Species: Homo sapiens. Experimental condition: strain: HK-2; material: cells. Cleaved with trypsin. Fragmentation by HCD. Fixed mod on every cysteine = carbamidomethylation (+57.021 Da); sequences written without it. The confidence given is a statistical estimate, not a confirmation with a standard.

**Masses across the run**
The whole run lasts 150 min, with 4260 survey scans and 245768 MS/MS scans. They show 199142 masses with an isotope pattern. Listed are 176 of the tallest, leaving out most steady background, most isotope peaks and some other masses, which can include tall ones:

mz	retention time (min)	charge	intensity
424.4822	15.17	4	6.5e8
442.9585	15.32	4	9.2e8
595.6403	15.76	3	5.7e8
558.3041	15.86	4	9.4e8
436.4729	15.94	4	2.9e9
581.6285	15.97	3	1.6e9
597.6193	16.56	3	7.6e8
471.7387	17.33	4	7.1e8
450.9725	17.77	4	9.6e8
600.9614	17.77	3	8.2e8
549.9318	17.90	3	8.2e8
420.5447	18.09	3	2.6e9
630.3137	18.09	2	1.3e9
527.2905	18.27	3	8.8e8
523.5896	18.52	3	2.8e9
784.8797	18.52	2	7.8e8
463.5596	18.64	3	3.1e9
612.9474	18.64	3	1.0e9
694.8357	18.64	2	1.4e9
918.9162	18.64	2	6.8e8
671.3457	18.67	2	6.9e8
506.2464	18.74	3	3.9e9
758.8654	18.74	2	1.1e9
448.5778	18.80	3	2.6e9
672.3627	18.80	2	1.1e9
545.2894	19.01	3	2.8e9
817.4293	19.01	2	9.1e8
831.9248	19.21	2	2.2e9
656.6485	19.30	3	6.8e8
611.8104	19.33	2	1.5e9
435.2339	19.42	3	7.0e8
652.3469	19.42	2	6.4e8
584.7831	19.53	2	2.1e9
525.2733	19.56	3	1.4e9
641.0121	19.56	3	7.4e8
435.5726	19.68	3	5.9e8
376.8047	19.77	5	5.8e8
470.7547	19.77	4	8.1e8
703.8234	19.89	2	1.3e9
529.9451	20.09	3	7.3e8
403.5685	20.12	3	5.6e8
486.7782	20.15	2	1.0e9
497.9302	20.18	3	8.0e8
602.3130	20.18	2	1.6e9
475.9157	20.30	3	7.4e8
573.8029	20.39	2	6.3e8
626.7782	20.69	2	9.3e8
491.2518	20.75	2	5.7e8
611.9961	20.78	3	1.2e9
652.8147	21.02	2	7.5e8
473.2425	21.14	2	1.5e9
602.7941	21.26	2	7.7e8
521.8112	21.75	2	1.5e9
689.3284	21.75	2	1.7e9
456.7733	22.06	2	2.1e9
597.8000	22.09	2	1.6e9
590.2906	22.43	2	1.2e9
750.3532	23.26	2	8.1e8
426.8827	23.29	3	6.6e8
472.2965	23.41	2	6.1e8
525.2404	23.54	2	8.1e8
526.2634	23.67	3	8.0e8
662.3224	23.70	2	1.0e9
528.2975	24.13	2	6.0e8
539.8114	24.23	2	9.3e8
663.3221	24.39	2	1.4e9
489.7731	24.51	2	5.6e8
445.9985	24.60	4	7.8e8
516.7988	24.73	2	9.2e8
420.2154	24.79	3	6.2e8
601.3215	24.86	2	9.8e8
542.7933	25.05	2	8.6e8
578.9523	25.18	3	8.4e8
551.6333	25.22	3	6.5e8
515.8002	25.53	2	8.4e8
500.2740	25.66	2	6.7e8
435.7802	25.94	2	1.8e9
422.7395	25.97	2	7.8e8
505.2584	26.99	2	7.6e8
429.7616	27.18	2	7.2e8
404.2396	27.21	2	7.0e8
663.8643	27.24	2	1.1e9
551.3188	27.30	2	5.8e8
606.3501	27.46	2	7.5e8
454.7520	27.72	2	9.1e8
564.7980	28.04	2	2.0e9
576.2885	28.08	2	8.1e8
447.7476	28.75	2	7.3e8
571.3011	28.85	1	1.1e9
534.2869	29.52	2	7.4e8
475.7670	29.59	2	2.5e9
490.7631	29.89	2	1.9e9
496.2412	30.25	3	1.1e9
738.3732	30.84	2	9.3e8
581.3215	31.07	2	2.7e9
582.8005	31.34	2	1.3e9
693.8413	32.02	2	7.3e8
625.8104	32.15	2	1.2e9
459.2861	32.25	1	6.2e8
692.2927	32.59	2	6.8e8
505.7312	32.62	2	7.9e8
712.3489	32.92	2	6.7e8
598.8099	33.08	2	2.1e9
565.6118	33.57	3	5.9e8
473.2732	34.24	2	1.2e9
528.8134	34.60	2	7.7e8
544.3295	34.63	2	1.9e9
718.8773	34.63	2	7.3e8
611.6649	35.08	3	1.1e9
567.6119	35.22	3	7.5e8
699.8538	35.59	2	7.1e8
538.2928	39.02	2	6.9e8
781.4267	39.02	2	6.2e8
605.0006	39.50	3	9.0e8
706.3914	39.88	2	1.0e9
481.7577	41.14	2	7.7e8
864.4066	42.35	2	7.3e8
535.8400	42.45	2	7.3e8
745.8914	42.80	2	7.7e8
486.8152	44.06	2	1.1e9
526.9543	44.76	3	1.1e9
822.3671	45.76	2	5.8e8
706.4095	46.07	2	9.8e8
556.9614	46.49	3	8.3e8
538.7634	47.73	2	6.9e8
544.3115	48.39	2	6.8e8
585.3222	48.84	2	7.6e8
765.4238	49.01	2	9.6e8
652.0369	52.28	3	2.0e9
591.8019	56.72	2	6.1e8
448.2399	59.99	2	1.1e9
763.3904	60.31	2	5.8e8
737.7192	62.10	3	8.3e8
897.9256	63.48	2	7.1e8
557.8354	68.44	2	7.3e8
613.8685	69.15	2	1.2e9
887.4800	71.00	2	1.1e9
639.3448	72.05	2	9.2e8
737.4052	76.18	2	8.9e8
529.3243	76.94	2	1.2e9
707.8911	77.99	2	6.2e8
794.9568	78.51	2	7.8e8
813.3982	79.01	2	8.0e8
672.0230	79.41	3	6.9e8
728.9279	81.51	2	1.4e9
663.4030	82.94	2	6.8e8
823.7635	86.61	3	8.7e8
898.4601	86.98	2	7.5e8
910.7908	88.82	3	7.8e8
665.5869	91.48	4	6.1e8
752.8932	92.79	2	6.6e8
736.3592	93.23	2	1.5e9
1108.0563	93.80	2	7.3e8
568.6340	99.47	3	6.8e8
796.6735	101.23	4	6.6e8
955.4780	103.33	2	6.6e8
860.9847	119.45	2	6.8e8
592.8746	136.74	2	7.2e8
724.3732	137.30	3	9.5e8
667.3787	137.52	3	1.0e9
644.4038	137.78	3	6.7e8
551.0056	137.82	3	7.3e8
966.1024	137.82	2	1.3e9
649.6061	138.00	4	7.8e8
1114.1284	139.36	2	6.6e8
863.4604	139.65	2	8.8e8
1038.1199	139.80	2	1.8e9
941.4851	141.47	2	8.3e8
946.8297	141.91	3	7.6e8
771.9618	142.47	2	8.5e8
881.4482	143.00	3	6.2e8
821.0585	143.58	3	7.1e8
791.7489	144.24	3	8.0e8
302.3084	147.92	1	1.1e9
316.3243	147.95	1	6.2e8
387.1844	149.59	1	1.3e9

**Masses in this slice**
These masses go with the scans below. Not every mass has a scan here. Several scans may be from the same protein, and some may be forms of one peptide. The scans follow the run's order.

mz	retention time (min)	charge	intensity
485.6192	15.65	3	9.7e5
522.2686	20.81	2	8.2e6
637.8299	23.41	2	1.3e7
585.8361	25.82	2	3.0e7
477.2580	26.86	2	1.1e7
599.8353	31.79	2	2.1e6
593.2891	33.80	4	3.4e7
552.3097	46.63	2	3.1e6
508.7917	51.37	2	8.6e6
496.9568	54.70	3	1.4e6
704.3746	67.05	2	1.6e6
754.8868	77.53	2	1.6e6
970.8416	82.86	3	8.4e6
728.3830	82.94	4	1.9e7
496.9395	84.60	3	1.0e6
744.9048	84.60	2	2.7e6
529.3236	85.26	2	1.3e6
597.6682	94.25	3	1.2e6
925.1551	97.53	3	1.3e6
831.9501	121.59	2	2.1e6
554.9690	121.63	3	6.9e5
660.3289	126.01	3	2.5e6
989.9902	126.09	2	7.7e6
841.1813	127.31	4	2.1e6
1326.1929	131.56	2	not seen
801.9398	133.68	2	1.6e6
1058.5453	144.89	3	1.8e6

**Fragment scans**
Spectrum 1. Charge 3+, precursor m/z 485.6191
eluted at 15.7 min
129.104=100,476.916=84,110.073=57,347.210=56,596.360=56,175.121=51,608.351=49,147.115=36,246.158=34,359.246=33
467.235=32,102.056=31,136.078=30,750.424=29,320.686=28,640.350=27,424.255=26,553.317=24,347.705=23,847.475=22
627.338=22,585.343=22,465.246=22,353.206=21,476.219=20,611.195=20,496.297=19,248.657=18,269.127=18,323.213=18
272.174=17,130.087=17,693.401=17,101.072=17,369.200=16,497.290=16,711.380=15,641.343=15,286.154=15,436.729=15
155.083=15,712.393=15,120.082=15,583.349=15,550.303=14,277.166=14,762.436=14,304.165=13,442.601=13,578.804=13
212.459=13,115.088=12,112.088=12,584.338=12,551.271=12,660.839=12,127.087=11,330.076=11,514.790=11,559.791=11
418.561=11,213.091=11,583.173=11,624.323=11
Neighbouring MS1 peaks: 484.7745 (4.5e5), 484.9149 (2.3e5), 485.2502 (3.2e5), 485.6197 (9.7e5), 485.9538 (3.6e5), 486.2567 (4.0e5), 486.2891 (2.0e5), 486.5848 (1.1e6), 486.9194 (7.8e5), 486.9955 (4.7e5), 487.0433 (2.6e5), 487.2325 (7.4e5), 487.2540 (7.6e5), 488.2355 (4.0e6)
Peak identities:
m/z 175.121: y(1)
m/z 272.174: y(2)
m/z 596.360: y(5)
m/z 693.401: y(6)
m/z 347.210: y(6)(2+)
m/z 750.424: y(7)
m/z 847.475: y(8)
m/z 585.343: y(11)(2+)
m/z 442.601: y(12)(3+)
m/z 286.154: b(2)
m/z 608.351: b(5)
m/z 353.206: b(6)(2+)
m/z 762.436: b(7)
m/z 269.127: b(2)-NH3
m/z 102.056: a(1)
m/z 101.072: immonium Q
m/z 112.088: immonium R-NH3
Shortlist:
#1 ERPPKPGPPVQPR (99%)
Protein: Matrix metalloproteinase-15 (MMP15, P51511)

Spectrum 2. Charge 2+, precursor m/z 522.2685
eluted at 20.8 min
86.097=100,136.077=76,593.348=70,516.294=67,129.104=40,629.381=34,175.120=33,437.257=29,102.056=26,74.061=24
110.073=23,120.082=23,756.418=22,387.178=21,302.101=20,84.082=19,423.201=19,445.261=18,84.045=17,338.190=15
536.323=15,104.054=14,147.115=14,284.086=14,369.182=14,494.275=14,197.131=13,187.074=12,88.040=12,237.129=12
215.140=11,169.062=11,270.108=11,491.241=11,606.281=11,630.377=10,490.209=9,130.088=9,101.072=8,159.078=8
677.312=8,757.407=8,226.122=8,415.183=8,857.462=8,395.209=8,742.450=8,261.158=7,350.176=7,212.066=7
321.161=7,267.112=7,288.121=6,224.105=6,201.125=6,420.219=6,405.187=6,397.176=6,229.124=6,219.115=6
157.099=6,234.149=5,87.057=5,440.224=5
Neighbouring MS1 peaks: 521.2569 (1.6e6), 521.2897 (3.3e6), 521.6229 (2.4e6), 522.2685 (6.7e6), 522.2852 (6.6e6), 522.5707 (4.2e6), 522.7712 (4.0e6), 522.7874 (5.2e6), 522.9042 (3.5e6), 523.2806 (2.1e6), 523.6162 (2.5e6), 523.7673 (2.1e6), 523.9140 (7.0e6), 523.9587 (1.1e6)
Peak identities:
m/z 175.120: y(1)
m/z 338.190: y(2)
m/z 437.257: y(3)
m/z 536.323: y(4)
m/z 593.348: y(5)
m/z 756.418: y(6)
m/z 857.462: y(7)
m/z 187.074: b(2)
m/z 288.121: b(3)
m/z 321.161: y(2)-NH3
m/z 169.062: b(2)-H2O
m/z 270.108: b(3)-H2O
m/z 490.209: b(5)-H2O
m/z 102.056: a(1)
m/z 159.078: a(2)
m/z 74.061: immonium T
m/z 84.045: immonium E-H2O
m/z 136.077: immonium Y
Shortlist:
#1 EGTYGVVYR (99%)
Protein: Cyclin-dependent kinase 11B (CDK11B, P21127) (or a close relative)

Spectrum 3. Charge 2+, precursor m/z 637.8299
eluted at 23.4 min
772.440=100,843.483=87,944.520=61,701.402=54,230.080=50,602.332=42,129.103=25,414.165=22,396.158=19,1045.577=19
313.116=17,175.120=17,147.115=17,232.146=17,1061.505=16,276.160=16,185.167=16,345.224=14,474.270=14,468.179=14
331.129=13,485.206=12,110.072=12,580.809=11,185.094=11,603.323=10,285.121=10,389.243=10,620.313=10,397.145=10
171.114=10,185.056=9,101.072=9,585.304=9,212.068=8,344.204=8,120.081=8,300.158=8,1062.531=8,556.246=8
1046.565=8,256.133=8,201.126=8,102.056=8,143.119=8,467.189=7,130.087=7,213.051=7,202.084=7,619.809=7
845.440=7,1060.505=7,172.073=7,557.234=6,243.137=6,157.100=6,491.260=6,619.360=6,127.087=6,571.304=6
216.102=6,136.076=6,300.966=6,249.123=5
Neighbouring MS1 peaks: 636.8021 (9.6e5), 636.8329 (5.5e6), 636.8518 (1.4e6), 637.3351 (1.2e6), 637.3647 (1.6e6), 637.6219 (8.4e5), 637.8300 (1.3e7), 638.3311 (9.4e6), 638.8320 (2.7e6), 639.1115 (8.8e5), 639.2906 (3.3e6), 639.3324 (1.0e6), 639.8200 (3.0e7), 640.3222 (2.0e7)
Peak identities:
m/z 175.120: y(1)
m/z 232.146: y(2)
m/z 345.224: y(3)
m/z 474.270: y(4)
m/z 602.332: y(5)
m/z 701.402: y(6)
m/z 772.440: y(7)
m/z 843.483: y(8)
m/z 944.520: y(9)
m/z 1045.577: y(10)
m/z 230.080: b(2)
m/z 331.129: b(3)
m/z 585.304: y(5)-NH3
m/z 571.304: y(11)-H2O(2+)
m/z 212.068: b(2)-H2O
m/z 213.051: b(2)-NH3
m/z 313.116: b(3)-H2O
m/z 414.165: b(4)-H2O
m/z 485.206: b(5)-H2O
m/z 556.246: b(6)-H2O
m/z 202.084: a(2)
m/z 143.119: AV-CO internal
m/z 171.114: AV internal
m/z 216.102: NT internal
m/z 243.137: EL internal
m/z 300.158: ELG internal
m/z 101.072: immonium Q
m/z 102.056: immonium E
Shortlist:
#1 DNTTAAVQELGR (99%)
Protein: Early endosome antigen 1 (EEA1, Q15075)

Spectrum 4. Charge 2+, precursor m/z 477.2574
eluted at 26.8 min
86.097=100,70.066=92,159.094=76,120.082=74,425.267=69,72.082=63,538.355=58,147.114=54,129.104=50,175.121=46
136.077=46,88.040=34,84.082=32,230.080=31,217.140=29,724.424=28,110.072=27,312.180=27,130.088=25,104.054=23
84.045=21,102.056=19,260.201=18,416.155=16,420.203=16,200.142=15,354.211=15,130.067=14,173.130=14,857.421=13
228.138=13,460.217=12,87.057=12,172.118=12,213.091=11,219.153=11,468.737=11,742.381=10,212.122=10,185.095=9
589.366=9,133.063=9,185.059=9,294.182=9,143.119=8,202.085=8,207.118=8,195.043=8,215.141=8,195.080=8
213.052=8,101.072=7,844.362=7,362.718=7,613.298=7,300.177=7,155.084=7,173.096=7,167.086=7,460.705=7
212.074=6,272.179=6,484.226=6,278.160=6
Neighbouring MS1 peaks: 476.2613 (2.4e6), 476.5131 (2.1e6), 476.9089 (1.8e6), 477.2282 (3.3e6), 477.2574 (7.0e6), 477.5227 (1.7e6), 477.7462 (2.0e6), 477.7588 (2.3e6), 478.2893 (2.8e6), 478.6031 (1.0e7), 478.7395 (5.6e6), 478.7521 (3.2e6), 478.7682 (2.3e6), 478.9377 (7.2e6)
Peak identities:
m/z 175.121: y(1)
m/z 312.180: y(2)
m/z 425.267: y(3)
m/z 538.355: y(4)
m/z 724.424: y(5)
m/z 362.718: y(5)(2+)
m/z 230.080: b(2)
m/z 416.155: b(3)
m/z 354.211: y(5)-NH3(2+)
m/z 213.052: b(2)-NH3
m/z 88.040: a(1)
m/z 202.085: a(2)
m/z 468.737: precursor-NH3(2+)
m/z 86.097: immonium L/I
m/z 87.057: immonium N
m/z 110.072: immonium H
m/z 159.094: immonium W
Shortlist:
#1 DNWILHR (95%)
Protein: Cyclin-dependent kinase 11B (CDK11B, P21127) (or a close relative)

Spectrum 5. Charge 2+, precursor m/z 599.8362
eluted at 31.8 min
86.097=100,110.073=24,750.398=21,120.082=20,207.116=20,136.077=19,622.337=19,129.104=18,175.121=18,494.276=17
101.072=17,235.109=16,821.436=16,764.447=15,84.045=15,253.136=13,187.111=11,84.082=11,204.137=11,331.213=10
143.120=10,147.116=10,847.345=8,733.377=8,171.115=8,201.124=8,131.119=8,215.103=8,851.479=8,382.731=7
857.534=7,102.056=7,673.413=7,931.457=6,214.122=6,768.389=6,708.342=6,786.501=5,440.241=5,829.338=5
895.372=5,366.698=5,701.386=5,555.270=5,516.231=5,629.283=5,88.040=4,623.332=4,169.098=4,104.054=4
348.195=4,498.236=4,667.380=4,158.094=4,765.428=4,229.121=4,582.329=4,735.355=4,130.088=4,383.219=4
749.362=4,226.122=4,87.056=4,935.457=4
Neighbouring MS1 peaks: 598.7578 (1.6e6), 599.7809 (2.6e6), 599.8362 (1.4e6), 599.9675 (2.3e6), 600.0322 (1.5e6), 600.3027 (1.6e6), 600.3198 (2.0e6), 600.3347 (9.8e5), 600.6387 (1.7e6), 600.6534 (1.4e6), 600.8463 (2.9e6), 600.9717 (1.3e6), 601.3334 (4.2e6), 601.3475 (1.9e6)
Peak identities:
m/z 147.116: y(1)
m/z 667.380: y(6)
m/z 764.447: y(7)
m/z 851.479: y(8)
m/z 235.109: b(2)
m/z 348.195: b(3)
m/z 129.104: y(1)-H2O
m/z 130.088: y(1)-NH3
m/z 207.116: a(2)
m/z 84.045: immonium Q-NH3
m/z 84.082: immonium K-NH3
m/z 86.097: immonium L/I
m/z 101.072: immonium Q
m/z 120.082: immonium F
Shortlist:
#1 SFISPPTPQPK (50%)
Protein: U4/U6 small nuclear ribonucleoprotein Prp3 (PRPF3, O43395), if the peptide is right

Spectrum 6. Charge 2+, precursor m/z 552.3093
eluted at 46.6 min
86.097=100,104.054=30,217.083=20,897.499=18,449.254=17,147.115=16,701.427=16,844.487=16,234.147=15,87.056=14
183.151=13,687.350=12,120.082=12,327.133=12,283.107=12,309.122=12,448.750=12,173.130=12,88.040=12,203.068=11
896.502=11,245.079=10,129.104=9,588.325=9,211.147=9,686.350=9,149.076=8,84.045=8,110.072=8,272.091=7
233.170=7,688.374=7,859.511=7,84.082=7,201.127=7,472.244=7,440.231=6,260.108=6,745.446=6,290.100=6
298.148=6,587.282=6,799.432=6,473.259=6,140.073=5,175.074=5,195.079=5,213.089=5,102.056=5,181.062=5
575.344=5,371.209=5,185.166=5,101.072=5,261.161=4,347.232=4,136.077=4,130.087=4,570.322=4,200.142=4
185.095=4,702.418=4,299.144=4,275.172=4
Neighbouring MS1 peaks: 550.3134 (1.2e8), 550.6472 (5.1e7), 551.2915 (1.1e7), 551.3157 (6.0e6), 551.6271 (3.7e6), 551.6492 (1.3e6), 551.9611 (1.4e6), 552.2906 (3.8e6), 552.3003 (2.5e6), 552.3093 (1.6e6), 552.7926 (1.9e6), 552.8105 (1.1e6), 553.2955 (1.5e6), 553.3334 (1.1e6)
Peak identities:
m/z 147.115: y(1)
m/z 275.172: y(2)
m/z 701.427: y(6)
m/z 203.068: b(2)
m/z 290.100: b(3)
m/z 129.104: y(1)-H2O
m/z 130.087: y(1)-NH3
m/z 570.322: y(5)-H2O
m/z 272.091: b(3)-H2O
m/z 175.074: a(2)
m/z 84.045: immonium E-H2O
m/z 84.082: immonium K-NH3
m/z 86.097: immonium L/I
m/z 88.040: immonium D
m/z 101.072: immonium Q
m/z 102.056: immonium E
Shortlist:
#1 SDSILEAIQK (85%)
Protein: NADH dehydrogenase [ubiquinone] flavoprotein 2, mitochondrial (NDUFV2, P19404)

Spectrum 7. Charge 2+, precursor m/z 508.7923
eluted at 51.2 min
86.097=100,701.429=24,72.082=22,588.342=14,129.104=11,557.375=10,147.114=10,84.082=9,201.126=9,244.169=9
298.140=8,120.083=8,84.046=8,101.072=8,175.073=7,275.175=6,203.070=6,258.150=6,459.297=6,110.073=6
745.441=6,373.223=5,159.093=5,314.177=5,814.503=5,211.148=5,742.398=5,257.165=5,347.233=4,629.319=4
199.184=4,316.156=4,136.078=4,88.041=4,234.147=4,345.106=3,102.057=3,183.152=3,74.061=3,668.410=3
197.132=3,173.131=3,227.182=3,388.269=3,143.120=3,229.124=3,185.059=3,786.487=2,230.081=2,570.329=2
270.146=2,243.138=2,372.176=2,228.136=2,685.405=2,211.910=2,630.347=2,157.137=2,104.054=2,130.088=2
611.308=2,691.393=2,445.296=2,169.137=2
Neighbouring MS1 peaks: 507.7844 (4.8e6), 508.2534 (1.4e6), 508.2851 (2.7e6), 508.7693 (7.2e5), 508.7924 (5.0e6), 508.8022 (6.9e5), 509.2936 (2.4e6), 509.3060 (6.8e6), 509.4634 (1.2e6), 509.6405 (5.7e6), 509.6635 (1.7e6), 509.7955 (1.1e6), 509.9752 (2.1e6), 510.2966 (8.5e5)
Against scan 6, the neutral mass is about 87.03 Da lighter. Shared peaks include scan 6's y(1), y(2) and y(6). Shifted by that mass: that scan's b(3) to 203.070 (b(2) here).
Peak identities:
m/z 147.114: y(1)
m/z 275.175: y(2)
m/z 459.297: y(4)
m/z 588.342: y(5)
m/z 701.429: y(6)
m/z 814.503: y(7)
m/z 203.070: b(2)
m/z 316.156: b(3)
m/z 629.319: b(6)
m/z 742.398: b(7)
m/z 129.104: y(1)-H2O
m/z 130.088: y(1)-NH3
m/z 257.165: y(2)-H2O
m/z 258.150: y(2)-NH3
m/z 570.329: y(5)-H2O
m/z 185.059: b(2)-H2O
m/z 298.140: b(3)-H2O
m/z 611.308: b(6)-H2O
m/z 88.041: a(1)
m/z 175.073: a(2)
m/z 173.131: SI-CO internal
m/z 201.126: SI internal
m/z 243.138: LE internal
m/z 314.177: LEA internal
m/z 84.046: immonium E-H2O
m/z 84.082: immonium K-NH3
m/z 86.097: immonium L/I
m/z 101.072: immonium Q
m/z 102.057: immonium E
Shortlist:
#1 DSILEAIQK (99%)
Protein: NADH dehydrogenase [ubiquinone] flavoprotein 2, mitochondrial (NDUFV2, P19404)

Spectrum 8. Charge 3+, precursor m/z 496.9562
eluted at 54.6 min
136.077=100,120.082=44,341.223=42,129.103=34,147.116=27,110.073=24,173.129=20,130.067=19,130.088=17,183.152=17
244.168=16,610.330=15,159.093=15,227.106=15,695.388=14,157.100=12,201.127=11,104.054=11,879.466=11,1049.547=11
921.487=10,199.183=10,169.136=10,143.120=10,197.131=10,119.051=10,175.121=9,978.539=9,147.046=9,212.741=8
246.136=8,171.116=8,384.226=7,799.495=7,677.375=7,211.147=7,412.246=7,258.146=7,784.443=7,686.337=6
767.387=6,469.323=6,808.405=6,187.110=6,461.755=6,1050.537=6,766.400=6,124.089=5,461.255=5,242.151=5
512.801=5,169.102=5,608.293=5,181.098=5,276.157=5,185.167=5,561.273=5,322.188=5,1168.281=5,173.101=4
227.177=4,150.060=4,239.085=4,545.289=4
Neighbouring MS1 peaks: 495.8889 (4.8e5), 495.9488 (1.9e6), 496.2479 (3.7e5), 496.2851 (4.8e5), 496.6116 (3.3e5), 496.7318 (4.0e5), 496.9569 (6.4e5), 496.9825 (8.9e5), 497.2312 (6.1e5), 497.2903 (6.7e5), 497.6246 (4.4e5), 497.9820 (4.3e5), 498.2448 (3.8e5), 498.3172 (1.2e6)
Peak identities:
m/z 147.116: y(1)
m/z 244.168: y(2)
m/z 171.116: y(3)(2+)
m/z 784.443: y(8)
m/z 921.487: y(9)
m/z 461.255: y(9)(2+)
m/z 610.330: y(12)(2+)
m/z 695.388: y(14)(2+)
m/z 157.100: b(2)
m/z 341.223: b(4)
m/z 130.088: y(1)-NH3
m/z 129.103: a(2)
m/z 242.151: GLA internal
m/z 322.188: LHA internal
m/z 104.054: immonium M
m/z 110.073: immonium H
m/z 461.755: y(9)(2+) iso1
Shortlist:
#1 VGLANLHAMGIAPPK (99%)
Protein: U4/U6 small nuclear ribonucleoprotein Prp3 (PRPF3, O43395)

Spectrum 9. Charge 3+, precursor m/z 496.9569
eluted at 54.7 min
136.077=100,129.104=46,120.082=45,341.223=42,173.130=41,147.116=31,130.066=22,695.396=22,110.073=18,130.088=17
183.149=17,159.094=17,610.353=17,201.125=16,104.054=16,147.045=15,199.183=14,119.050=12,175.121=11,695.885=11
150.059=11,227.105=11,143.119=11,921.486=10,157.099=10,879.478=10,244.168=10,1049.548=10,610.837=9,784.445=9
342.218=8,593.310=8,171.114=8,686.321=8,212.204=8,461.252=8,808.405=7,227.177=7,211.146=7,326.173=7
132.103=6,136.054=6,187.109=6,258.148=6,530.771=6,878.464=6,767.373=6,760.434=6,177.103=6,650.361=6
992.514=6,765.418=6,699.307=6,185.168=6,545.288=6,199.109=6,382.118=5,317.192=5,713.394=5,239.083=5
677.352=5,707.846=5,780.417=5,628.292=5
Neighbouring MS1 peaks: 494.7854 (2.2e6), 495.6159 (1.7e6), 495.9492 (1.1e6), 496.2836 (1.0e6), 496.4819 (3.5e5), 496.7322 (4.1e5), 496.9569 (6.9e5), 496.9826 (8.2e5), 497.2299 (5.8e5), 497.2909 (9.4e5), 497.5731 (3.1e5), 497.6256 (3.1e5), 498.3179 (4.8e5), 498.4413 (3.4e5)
The same precursor as scan 8 and at about the same time. Recurring here: scan 8's b(4), y(1), y(2), y(3)(2+), y(8), y(9), y(9)(2+) and y(14)(2+).
Peak identities:
m/z 147.116: y(1)
m/z 244.168: y(2)
m/z 171.114: y(3)(2+)
m/z 713.394: y(7)
m/z 784.445: y(8)
m/z 921.486: y(9)
m/z 461.252: y(9)(2+)
m/z 695.396: y(14)(2+)
m/z 157.099: b(2)
m/z 341.223: b(4)
m/z 130.088: y(1)-NH3
m/z 129.104: a(2)
m/z 104.054: immonium M
m/z 110.073: immonium H
Shortlist:
#1 VGLANLHAMGIAPPK (99%)
Protein: U4/U6 small nuclear ribonucleoprotein Prp3 (PRPF3, O43395)

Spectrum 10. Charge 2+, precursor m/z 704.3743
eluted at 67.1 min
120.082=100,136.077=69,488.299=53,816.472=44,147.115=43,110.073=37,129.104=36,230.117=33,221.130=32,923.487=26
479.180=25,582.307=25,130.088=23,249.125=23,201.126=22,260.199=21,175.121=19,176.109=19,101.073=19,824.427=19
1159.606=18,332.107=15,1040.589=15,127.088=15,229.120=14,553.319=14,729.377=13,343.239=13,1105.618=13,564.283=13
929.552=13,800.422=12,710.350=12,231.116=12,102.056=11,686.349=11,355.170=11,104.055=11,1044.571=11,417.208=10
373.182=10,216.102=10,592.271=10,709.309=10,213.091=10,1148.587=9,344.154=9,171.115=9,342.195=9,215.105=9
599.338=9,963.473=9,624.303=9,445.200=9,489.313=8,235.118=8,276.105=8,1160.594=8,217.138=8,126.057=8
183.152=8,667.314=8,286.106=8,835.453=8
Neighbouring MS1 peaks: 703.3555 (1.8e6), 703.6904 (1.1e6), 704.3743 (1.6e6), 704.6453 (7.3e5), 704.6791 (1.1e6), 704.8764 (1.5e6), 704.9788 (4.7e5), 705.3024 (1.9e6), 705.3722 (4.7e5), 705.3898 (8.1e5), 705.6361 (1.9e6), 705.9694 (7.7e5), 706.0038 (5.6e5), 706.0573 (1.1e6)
Peak identities:
m/z 147.115: y(1)
m/z 260.199: y(2)
m/z 488.299: y(4)
m/z 816.472: y(7)
m/z 929.552: y(8)
m/z 1044.571: y(9)
m/z 1159.606: y(10)
m/z 249.125: b(2)
m/z 479.180: b(4)
m/z 592.271: b(5)
m/z 129.104: y(1)-H2O
m/z 130.088: y(1)-NH3
m/z 599.338: y(5)-NH3
m/z 686.349: y(6)-NH3
m/z 231.116: b(2)-H2O
m/z 221.130: a(2)
m/z 101.073: immonium Q
m/z 104.055: immonium M
m/z 120.082: immonium F
Shortlist:
#1 FTDDIISQPMLK (99%)
Protein: Mitochondrial import receptor subunit TOM70 (TOMM70, O94826)

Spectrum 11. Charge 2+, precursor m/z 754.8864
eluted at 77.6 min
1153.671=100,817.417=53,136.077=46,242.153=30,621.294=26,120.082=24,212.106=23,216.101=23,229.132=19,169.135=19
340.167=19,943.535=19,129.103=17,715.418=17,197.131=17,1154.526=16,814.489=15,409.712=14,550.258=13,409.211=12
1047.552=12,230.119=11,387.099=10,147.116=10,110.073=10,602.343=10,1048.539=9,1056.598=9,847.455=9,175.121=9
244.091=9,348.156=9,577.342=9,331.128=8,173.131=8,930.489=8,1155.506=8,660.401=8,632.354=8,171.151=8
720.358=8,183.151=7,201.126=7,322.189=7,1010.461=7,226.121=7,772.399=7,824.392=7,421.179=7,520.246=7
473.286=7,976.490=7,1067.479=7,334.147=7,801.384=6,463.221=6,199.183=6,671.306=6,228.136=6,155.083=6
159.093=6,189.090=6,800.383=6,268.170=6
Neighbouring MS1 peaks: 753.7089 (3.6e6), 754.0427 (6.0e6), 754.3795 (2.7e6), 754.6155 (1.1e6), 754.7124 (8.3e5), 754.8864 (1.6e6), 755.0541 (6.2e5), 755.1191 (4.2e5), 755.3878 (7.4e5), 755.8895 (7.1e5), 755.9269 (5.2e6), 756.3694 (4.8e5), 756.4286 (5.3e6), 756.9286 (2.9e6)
Peak identities:
m/z 147.116: y(1)
m/z 824.392: y(7)
m/z 1067.479: y(9)
m/z 1154.526: y(10)
m/z 242.153: b(3)
m/z 129.103: y(1)-H2O
m/z 120.082: immonium F
Shortlist:
#1 GALLSDQGFDLMNK (75%)
Protein: Cyclin-dependent kinase 11B (CDK11B, P21127) (or a close relative), if the peptide is right

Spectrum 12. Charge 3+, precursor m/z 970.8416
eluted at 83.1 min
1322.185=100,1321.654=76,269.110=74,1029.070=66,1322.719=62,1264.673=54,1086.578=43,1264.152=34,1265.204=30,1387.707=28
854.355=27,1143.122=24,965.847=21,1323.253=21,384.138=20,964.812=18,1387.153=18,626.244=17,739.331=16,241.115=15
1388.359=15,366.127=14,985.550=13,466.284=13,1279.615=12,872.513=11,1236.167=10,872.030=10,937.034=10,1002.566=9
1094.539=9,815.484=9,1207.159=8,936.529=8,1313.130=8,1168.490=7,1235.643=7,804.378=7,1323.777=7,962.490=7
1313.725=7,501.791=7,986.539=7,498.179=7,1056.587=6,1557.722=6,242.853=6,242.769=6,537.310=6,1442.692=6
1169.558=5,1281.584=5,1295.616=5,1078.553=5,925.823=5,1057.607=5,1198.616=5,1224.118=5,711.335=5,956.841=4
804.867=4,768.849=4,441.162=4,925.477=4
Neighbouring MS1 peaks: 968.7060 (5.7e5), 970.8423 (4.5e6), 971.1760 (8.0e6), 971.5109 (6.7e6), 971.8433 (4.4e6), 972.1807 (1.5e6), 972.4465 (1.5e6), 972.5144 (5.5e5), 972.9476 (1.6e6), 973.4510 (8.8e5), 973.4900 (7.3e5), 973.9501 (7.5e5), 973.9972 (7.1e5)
Peak identities:
m/z 466.284: y(4)
m/z 1002.566: y(8)
m/z 501.791: y(8)(2+)
m/z 537.310: y(9)(2+)
m/z 815.484: y(15)(2+)
m/z 872.030: y(16)(2+)
m/z 936.529: y(17)(2+)
m/z 1029.070: y(19)(2+)
m/z 1086.578: y(20)(2+)
m/z 1143.122: y(21)(2+)
m/z 1207.159: y(22)(2+)
m/z 1235.643: y(23)(2+)
m/z 1264.152: y(24)(2+)
m/z 269.110: b(2)
m/z 384.138: b(3)
m/z 441.162: b(4)
m/z 498.179: b(5)
m/z 626.244: b(6)
m/z 739.331: b(7)
m/z 854.355: b(8)
m/z 1168.490: b(11)
m/z 1281.584: b(12)
m/z 985.550: y(8)-NH3
m/z 1056.587: y(9)-NH3
m/z 1198.616: y(22)-NH3(2+)
m/z 366.127: b(3)-H2O
m/z 768.849: b(15)-H2O(2+)
m/z 804.378: b(16)-H2O(2+)
m/z 804.867: b(16)-NH3(2+)
m/z 241.115: a(2)
m/z 711.335: a(7)
m/z 964.812: precursor-H2O(3+)
m/z 937.034: y(17)(2+) iso1
Shortlist:
#1 HMDGGQIDGQEITATAVLAPWPRPPPR (90%)
Protein: RNA-binding protein with serine-rich domain 1 (RNPS1, Q15287)

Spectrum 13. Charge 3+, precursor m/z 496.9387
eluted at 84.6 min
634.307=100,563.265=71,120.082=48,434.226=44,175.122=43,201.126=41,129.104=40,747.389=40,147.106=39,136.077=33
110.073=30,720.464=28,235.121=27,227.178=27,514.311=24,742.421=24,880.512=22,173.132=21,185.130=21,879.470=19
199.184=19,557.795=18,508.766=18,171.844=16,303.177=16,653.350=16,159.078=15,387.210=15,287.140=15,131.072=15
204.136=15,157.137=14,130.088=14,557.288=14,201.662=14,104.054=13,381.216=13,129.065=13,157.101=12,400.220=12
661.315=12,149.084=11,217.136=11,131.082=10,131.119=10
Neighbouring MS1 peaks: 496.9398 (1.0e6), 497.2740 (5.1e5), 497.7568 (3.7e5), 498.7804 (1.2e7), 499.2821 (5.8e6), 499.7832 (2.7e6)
Peak identities:
m/z 175.122: y(1)
m/z 303.177: y(2)
m/z 434.226: y(3)
m/z 563.265: y(4)
m/z 634.307: y(5)
m/z 747.389: y(6)
m/z 159.078: b(2)
m/z 287.140: b(3)
m/z 400.220: b(4)
m/z 742.421: b(8)
m/z 653.350: b(7)-H2O
m/z 131.082: a(2)
m/z 104.054: immonium M
Shortlist:
#1 SAQILASALAEMQR (99%)
Protein: Matrix metalloproteinase-15 (MMP15, P51511)

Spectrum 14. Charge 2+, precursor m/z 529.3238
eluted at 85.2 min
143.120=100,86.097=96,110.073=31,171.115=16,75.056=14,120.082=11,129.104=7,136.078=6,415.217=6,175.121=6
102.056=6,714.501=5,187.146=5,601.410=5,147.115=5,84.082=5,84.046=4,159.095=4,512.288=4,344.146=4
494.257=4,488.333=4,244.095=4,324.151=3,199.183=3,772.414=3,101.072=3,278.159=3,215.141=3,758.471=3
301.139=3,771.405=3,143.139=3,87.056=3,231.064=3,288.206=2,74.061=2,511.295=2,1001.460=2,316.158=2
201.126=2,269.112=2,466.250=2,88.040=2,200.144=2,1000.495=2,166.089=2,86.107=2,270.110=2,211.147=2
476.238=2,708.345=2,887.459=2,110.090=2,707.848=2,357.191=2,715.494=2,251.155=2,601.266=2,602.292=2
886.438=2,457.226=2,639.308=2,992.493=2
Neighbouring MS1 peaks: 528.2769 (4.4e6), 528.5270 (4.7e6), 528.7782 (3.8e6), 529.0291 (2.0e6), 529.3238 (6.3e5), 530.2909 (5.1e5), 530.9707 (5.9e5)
Peak identities:
m/z 175.121: y(1)
m/z 488.333: y(4)
m/z 601.410: y(5)
m/z 714.501: y(6)
m/z 231.064: b(2)
m/z 344.146: b(3)
m/z 457.226: b(4)
m/z 88.040: a(1)
m/z 316.158: a(3)
m/z 74.061: immonium T
m/z 86.097: immonium L/I
Shortlist:
#1 DDILILTVR (90%)
Protein: Sodium-coupled neutral amino acid symporter 1 (SLC38A1, Q9H2H9)

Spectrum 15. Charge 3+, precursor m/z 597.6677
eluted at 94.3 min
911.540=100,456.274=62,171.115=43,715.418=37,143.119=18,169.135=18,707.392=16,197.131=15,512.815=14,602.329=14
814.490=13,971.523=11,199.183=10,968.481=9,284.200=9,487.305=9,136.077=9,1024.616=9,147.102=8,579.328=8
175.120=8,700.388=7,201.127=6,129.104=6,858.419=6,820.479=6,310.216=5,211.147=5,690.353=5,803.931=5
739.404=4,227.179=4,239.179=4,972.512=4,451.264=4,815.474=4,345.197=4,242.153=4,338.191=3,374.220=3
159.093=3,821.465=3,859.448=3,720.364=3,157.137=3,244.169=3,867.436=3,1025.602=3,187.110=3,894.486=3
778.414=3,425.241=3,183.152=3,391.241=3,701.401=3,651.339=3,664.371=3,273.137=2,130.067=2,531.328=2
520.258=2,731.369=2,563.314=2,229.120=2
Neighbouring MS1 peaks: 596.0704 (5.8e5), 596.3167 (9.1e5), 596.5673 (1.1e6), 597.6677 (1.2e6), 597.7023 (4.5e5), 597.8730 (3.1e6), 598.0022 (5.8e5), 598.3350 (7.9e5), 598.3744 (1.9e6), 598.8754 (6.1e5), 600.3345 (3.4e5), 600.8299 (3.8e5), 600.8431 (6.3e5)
Peak identities:
m/z 175.120: y(1)
m/z 338.191: y(2)
m/z 451.264: y(3)
m/z 579.328: y(4)
m/z 707.392: y(5)
m/z 820.479: y(6)
m/z 858.419: b(8)
m/z 971.523: b(9)
m/z 690.353: y(5)-NH3
m/z 136.077: immonium Y
Shortlist:
#1 KTVEDLDGLIQQIYR (90%)
Protein: A-kinase anchor protein 8-like (AKAP8L, Q9ULX6)

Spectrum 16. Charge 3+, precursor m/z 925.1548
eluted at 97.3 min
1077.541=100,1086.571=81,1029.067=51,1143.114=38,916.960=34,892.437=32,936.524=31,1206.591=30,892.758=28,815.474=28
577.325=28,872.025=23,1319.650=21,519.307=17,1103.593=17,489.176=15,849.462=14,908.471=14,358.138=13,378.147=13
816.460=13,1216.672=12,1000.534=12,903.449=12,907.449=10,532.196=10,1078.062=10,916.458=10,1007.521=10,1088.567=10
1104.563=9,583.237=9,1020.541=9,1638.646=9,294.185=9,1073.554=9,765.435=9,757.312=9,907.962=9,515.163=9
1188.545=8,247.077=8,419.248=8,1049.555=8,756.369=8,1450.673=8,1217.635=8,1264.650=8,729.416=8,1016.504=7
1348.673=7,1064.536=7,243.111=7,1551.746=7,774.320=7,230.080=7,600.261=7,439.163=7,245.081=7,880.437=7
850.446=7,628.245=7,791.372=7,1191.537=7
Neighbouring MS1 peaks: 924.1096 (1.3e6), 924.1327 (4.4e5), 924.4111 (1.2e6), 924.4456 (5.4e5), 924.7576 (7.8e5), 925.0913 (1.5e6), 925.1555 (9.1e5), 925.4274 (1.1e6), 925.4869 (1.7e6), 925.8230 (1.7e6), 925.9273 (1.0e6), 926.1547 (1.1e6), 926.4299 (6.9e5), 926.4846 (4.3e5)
Compared with scan 12, the neutral mass is about 137.06 Da lighter. The peaks in common include that scan's y(15)(2+), y(17)(2+), y(19)(2+), y(20)(2+) and y(21)(2+). Moved by the same mass: scan 12's b(3) to 247.077 (b(2) here), b(6) to 489.176 (b(5) here).
Peak identities:
m/z 729.416: y(13)(2+)
m/z 815.474: y(15)(2+)
m/z 936.524: y(17)(2+)
m/z 1029.067: y(19)(2+)
m/z 1086.571: y(20)(2+)
m/z 1143.114: y(21)(2+)
m/z 247.077: b(2)
m/z 489.176: b(5)
m/z 774.320: b(8)
m/z 1020.541: y(19)-NH3(2+)
m/z 1078.062: y(20)-NH3(2+)
m/z 243.111: GGQ internal
m/z 358.138: DGGQ internal
Shortlist:
#1 MDGGQIDGQEITATAVLAPWPRPPPR (90%)
Protein: RNA-binding protein with serine-rich domain 1 (RNPS1, Q15287)

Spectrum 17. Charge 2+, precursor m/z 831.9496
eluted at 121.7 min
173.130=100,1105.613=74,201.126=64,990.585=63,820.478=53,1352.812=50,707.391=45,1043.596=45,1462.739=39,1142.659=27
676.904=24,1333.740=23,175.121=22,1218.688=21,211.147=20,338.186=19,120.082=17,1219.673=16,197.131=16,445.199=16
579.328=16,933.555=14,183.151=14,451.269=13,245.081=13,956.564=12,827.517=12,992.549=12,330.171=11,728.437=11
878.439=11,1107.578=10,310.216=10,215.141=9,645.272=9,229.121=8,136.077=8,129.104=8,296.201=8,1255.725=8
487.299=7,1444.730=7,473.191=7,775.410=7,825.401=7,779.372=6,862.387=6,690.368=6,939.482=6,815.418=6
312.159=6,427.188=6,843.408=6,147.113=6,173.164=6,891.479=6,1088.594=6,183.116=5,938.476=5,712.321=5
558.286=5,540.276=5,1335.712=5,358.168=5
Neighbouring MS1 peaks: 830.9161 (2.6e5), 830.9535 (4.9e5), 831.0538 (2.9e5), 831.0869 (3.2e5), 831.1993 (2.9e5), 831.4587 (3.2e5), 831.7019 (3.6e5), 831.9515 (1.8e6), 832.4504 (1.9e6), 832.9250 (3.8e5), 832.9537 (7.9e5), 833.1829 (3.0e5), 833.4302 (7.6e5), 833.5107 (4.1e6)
Against scan 15, the neutral mass is about 128.10 Da lighter. Shared peaks include that scan's y(1), y(2), y(3), y(4), y(5) and y(6). Moved by the same mass: scan 15's b(9) to 843.408 (b(8) here).
Peak identities:
m/z 175.121: y(1)
m/z 338.186: y(2)
m/z 451.269: y(3)
m/z 579.328: y(4)
m/z 707.391: y(5)
m/z 820.478: y(6)
m/z 933.555: y(7)
m/z 990.585: y(8)
m/z 1105.613: y(9)
m/z 1218.688: y(10)
m/z 1333.740: y(11)
m/z 1462.739: y(12)
m/z 201.126: b(2)
m/z 330.171: b(3)
m/z 445.199: b(4)
m/z 558.286: b(5)
m/z 843.408: b(8)
m/z 690.368: y(5)-NH3
m/z 1088.594: y(9)-NH3
m/z 1444.730: y(12)-H2O
m/z 183.116: b(2)-H2O
m/z 312.159: b(3)-H2O
m/z 427.188: b(4)-H2O
m/z 540.276: b(5)-H2O
m/z 712.321: b(7)-H2O
m/z 825.401: b(8)-H2O
m/z 938.476: b(9)-H2O
m/z 173.130: a(2)
m/z 815.418: a(8)
m/z 229.121: VE internal
m/z 245.081: ED internal
m/z 358.168: EDL internal
m/z 473.191: EDLD internal
m/z 136.077: immonium Y
m/z 939.482: b(9)-H2O iso1
Shortlist:
#1 TVEDLDGLIQQIYR (99%)
Protein: A-kinase anchor protein 8-like (AKAP8L, Q9ULX6)

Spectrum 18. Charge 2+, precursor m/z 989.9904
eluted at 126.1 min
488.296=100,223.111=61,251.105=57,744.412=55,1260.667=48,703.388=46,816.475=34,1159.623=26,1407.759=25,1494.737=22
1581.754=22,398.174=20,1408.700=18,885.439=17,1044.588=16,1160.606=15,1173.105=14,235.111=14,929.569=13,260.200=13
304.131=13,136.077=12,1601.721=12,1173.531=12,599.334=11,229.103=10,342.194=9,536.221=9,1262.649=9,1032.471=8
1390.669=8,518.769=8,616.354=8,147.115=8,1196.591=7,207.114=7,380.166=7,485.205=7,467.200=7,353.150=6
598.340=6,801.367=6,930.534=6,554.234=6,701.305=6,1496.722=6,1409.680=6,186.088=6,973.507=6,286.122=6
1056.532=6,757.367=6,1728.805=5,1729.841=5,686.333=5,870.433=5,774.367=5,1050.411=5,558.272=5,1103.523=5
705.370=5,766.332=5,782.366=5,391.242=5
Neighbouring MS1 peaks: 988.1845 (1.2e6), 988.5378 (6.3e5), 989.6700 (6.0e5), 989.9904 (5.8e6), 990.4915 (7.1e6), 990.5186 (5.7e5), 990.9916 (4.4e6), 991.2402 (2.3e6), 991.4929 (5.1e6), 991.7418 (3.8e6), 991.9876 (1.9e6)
Relative to scan 10, this peptide measures about 571.23 Da heavier. The peaks in common include that scan's y(1), y(2), y(4), y(7), y(8), y(9) and y(10). Moved by the same mass: that scan's b(4) to 1050.411 (b(9) here).
Peak identities:
m/z 147.115: y(1)
m/z 260.200: y(2)
m/z 391.242: y(3)
m/z 488.296: y(4)
m/z 616.354: y(5)
m/z 703.388: y(6)
m/z 816.475: y(7)
m/z 929.569: y(8)
m/z 1044.588: y(9)
m/z 1159.623: y(10)
m/z 1260.667: y(11)
m/z 251.105: b(2)
m/z 398.174: b(3)
m/z 485.205: b(4)
m/z 1050.411: b(9)
m/z 599.334: y(5)-NH3
m/z 380.166: b(3)-H2O
m/z 467.200: b(4)-H2O
m/z 554.234: b(5)-H2O
m/z 701.305: b(6)-H2O
m/z 223.111: a(2)
m/z 207.114: FS-CO internal
m/z 229.103: PM internal
m/z 235.111: FS internal
m/z 136.077: immonium Y
Shortlist:
#1 SYFSSFTDDIISQPMLK (99%)
Protein: Mitochondrial import receptor subunit TOM70 (TOMM70, O94826)

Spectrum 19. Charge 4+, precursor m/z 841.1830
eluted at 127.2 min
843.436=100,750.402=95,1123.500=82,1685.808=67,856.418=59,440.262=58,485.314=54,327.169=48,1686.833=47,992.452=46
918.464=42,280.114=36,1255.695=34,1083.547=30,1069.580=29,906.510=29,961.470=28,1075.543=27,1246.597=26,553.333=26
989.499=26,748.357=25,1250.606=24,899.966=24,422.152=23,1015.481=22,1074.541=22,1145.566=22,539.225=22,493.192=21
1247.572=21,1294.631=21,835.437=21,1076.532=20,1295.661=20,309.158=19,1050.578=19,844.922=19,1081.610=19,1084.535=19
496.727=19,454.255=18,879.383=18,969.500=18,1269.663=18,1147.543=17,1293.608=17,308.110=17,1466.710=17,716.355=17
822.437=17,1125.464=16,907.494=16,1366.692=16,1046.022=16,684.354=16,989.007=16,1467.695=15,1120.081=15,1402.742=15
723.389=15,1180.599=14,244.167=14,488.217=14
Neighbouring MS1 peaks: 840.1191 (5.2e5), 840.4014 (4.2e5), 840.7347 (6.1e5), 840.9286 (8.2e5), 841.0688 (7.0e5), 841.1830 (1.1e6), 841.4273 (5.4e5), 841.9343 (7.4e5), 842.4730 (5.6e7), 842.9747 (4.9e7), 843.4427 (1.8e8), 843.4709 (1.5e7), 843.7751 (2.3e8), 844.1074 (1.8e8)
Peak identities:
m/z 454.255: y(4)
m/z 553.333: y(5)
m/z 684.354: y(6)
m/z 856.418: y(8)
m/z 969.500: y(9)
m/z 1083.547: y(10)
m/z 1246.597: y(11)
m/z 843.436: y(16)(2+)
m/z 899.966: y(17)(2+)
m/z 539.225: b(5)
m/z 879.383: b(8)
m/z 992.452: b(9)
m/z 496.727: b(9)(2+)
m/z 1123.500: b(10)
m/z 1015.481: b(28)(3+)
m/z 1402.742: y(26)-H2O(2+)
m/z 488.217: b(9)-NH3(2+)
m/z 309.158: PTQ-H2O internal
m/z 327.169: PTQ internal
Shortlist:
#1 GQSHEPENLMPTQIIPGTALYNIGDMVHAAR as its M+1 isotope (90%)

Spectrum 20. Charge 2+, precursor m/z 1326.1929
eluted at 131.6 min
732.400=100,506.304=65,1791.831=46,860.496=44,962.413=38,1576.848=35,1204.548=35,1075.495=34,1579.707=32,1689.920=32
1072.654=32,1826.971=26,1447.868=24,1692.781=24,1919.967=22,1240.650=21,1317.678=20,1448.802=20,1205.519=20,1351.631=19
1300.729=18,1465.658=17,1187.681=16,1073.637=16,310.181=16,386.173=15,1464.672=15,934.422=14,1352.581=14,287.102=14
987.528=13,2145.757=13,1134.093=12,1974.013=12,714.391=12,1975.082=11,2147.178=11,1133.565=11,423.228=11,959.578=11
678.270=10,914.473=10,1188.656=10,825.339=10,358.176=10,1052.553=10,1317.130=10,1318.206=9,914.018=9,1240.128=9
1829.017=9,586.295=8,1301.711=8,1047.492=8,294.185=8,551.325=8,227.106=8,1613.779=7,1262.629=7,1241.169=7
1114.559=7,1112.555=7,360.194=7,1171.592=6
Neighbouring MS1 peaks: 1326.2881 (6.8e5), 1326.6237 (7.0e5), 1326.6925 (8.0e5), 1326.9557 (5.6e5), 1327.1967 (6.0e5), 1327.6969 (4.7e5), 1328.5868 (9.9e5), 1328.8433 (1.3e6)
Peak identities:
m/z 310.181: y(2)
m/z 506.304: y(4)
m/z 732.400: y(6)
m/z 860.496: y(7)
m/z 1072.654: y(9)
m/z 1187.681: y(10)
m/z 1300.729: y(11)
m/z 1576.848: y(13)
m/z 1689.920: y(14)
m/z 1826.971: y(15)
m/z 914.018: y(15)(2+)
m/z 987.528: y(16)(2+)
m/z 1240.128: y(20)(2+)
m/z 287.102: b(3)
m/z 386.173: b(4)
m/z 678.270: b(6)
m/z 825.339: b(7)
m/z 962.413: b(8)
m/z 1075.495: b(9)
m/z 1204.548: b(10)
m/z 1464.672: b(12)
m/z 1579.707: b(13)
m/z 1692.781: b(14)
m/z 1791.831: b(15)
m/z 1919.967: b(16)
m/z 1171.592: b(20)(2+)
m/z 714.391: y(6)-H2O
m/z 358.176: a(4)
m/z 1047.492: a(9)
m/z 1317.678: precursor-NH3(2+)
m/z 360.194: PVY internal
m/z 423.228: PEPV internal
Shortlist:
#1 GDNVYEFHLEFLDLVKPEPVYK (99%)
Protein: Very-long-chain (3R)-3-hydroxyacyl-CoA dehydratase 3 (HACD3, Q9P035)

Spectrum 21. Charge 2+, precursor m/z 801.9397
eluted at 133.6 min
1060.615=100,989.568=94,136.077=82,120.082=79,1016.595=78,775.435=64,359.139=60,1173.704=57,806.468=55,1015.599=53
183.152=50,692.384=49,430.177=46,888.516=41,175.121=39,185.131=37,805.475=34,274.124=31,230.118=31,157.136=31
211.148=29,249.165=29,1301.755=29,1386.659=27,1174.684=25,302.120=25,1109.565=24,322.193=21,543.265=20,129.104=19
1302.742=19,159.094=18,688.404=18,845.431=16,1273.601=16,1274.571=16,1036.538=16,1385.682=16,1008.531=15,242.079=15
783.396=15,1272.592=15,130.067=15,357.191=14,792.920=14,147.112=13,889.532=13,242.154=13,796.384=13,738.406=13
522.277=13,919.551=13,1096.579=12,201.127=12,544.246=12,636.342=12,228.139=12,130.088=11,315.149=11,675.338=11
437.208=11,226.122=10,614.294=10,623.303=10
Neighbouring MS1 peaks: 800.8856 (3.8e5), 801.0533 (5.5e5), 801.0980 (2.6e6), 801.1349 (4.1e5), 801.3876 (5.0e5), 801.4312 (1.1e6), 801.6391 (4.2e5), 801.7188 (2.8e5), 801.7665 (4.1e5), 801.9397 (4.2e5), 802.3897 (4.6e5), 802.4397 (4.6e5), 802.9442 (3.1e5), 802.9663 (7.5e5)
Peak identities:
m/z 175.121: y(1)
m/z 688.404: y(6)
m/z 775.435: y(7)
m/z 888.516: y(8)
m/z 989.568: y(9)
m/z 1060.615: y(10)
m/z 1173.704: y(11)
m/z 1301.755: y(13)
m/z 302.120: b(2)
m/z 359.139: b(3)
m/z 430.177: b(4)
m/z 543.265: b(5)
m/z 614.294: b(6)
m/z 274.124: a(2)
m/z 792.920: precursor-H2O(2+)
m/z 242.154: GAL internal
m/z 315.149: WGA internal
m/z 159.094: immonium W
Shortlist:
#1 DWGALATISTLEAVR (99%)
Protein: Protein CREG1 (CREG1, O75629)

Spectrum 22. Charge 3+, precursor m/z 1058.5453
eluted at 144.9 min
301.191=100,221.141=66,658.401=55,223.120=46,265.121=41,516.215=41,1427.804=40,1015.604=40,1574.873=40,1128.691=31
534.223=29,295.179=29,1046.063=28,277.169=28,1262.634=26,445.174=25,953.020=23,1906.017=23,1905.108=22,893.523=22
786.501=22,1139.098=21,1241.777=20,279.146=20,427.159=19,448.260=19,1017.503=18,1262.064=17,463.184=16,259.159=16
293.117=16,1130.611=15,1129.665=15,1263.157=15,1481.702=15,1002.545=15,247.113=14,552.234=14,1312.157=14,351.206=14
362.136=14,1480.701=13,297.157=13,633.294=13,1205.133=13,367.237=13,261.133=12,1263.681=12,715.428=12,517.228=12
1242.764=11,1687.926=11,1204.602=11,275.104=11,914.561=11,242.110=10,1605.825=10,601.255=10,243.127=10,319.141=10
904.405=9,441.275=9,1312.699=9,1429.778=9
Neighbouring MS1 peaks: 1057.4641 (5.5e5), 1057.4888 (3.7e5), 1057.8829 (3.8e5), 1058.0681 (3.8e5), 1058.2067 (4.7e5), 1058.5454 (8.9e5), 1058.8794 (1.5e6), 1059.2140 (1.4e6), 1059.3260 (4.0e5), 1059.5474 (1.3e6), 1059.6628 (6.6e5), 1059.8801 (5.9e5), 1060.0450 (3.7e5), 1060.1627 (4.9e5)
Peak identities:
m/z 301.191: y(3)
m/z 448.260: y(4)
m/z 658.401: y(6)
m/z 786.501: y(7)
m/z 914.561: y(8)
m/z 1015.604: y(9)
m/z 1128.691: y(10)
m/z 1241.777: y(11)
m/z 1427.804: y(13)
m/z 1574.873: y(14)
m/z 953.020: y(17)(2+)
m/z 1002.545: y(18)(2+)
m/z 1046.063: y(19)(2+)
m/z 1139.098: y(20)(2+)
m/z 293.117: b(2)
m/z 552.234: b(5)
m/z 1130.611: y(20)-NH3(2+)
m/z 275.104: b(2)-H2O
m/z 362.136: b(3)-H2O
m/z 463.184: b(4)-H2O
m/z 534.223: b(5)-H2O
m/z 633.294: b(6)-H2O
m/z 265.121: a(2)
Shortlist:
#1 EYSTAVDMWSVGCIFGELLTQKPLFPGK (99%)
Protein: Cyclin-dependent kinase 11B (CDK11B, P21127)

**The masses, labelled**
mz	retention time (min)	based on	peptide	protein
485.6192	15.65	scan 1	ERPPKPGPPVQPR	MMP15
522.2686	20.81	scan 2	EGTYGVVYR	CDK11B (or a close relative)
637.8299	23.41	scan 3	DNTTAAVQELGR	EEA1
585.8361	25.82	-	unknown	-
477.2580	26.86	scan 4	DNWILHR	CDK11B (or a close relative)
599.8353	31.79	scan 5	SFISPPTPQPK (uncertain)	PRPF3, if the peptide is right
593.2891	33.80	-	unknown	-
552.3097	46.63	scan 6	SDSILEAIQK	NDUFV2
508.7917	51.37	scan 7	DSILEAIQK	NDUFV2
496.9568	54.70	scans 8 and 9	VGLANLHAMGIAPPK	PRPF3
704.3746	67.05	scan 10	FTDDIISQPMLK	TOMM70
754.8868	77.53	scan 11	GALLSDQGFDLMNK (uncertain)	CDK11B (or a close relative), if the peptide is right
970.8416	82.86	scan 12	HMDGGQIDGQEITATAVLAPWPRPPPR	RNPS1
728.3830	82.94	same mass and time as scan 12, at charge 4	HMDGGQIDGQEITATAVLAPWPRPPPR	RNPS1
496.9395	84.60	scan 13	SAQILASALAEMQR	MMP15
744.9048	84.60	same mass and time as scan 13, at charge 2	SAQILASALAEMQR	MMP15
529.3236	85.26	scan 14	DDILILTVR	SLC38A1
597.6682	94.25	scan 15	KTVEDLDGLIQQIYR	AKAP8L
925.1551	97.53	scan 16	MDGGQIDGQEITATAVLAPWPRPPPR	RNPS1
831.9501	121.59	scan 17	TVEDLDGLIQQIYR	AKAP8L
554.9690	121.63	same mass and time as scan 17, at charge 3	TVEDLDGLIQQIYR	AKAP8L
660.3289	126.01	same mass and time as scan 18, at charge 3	SYFSSFTDDIISQPMLK	TOMM70
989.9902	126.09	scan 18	SYFSSFTDDIISQPMLK	TOMM70
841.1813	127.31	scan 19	GQSHEPENLMPTQIIPGTALYNIGDMVHAAR as its M+1 isotope	-
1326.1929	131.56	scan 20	GDNVYEFHLEFLDLVKPEPVYK	HACD3
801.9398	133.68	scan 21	DWGALATISTLEAVR	CREG1
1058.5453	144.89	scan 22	EYSTAVDMWSVGCIFGELLTQKPLFPGK	CDK11B

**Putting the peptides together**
- Scans 1 and 13: 2 peptides of Matrix metalloproteinase-15 (MMP15, P51511). These scans cover residues 75-88 and 345-357 of its 669 residues.
- Scans 2, 4 and 22: 3 peptides of Cyclin-dependent kinase 11B (CDK11B, P21127). These scans cover residues 446-454, 555-561 and 614-641 of its 795 residues. 2 of the peptides could also come from a close relative. Scan 11 may belong here too.
- Scans 6 and 7: 2 peptides of NADH dehydrogenase [ubiquinone] flavoprotein 2, mitochondrial (NDUFV2, P19404). These scans cover residues 145-154 of its 249 residues.
- Scans 10 and 18: 2 peptides of Mitochondrial import receptor subunit TOM70 (TOMM70, O94826). These scans cover residues 259-275 of its 608 residues.
- Scans 12 and 16: 2 peptides of RNA-binding protein with serine-rich domain 1 (RNPS1, Q15287). These scans cover residues 222-248 of its 305 residues.
- Scans 15 and 17: 2 peptides of A-kinase anchor protein 8-like (AKAP8L, Q9ULX6). These scans cover residues 448-462 of its 646 residues.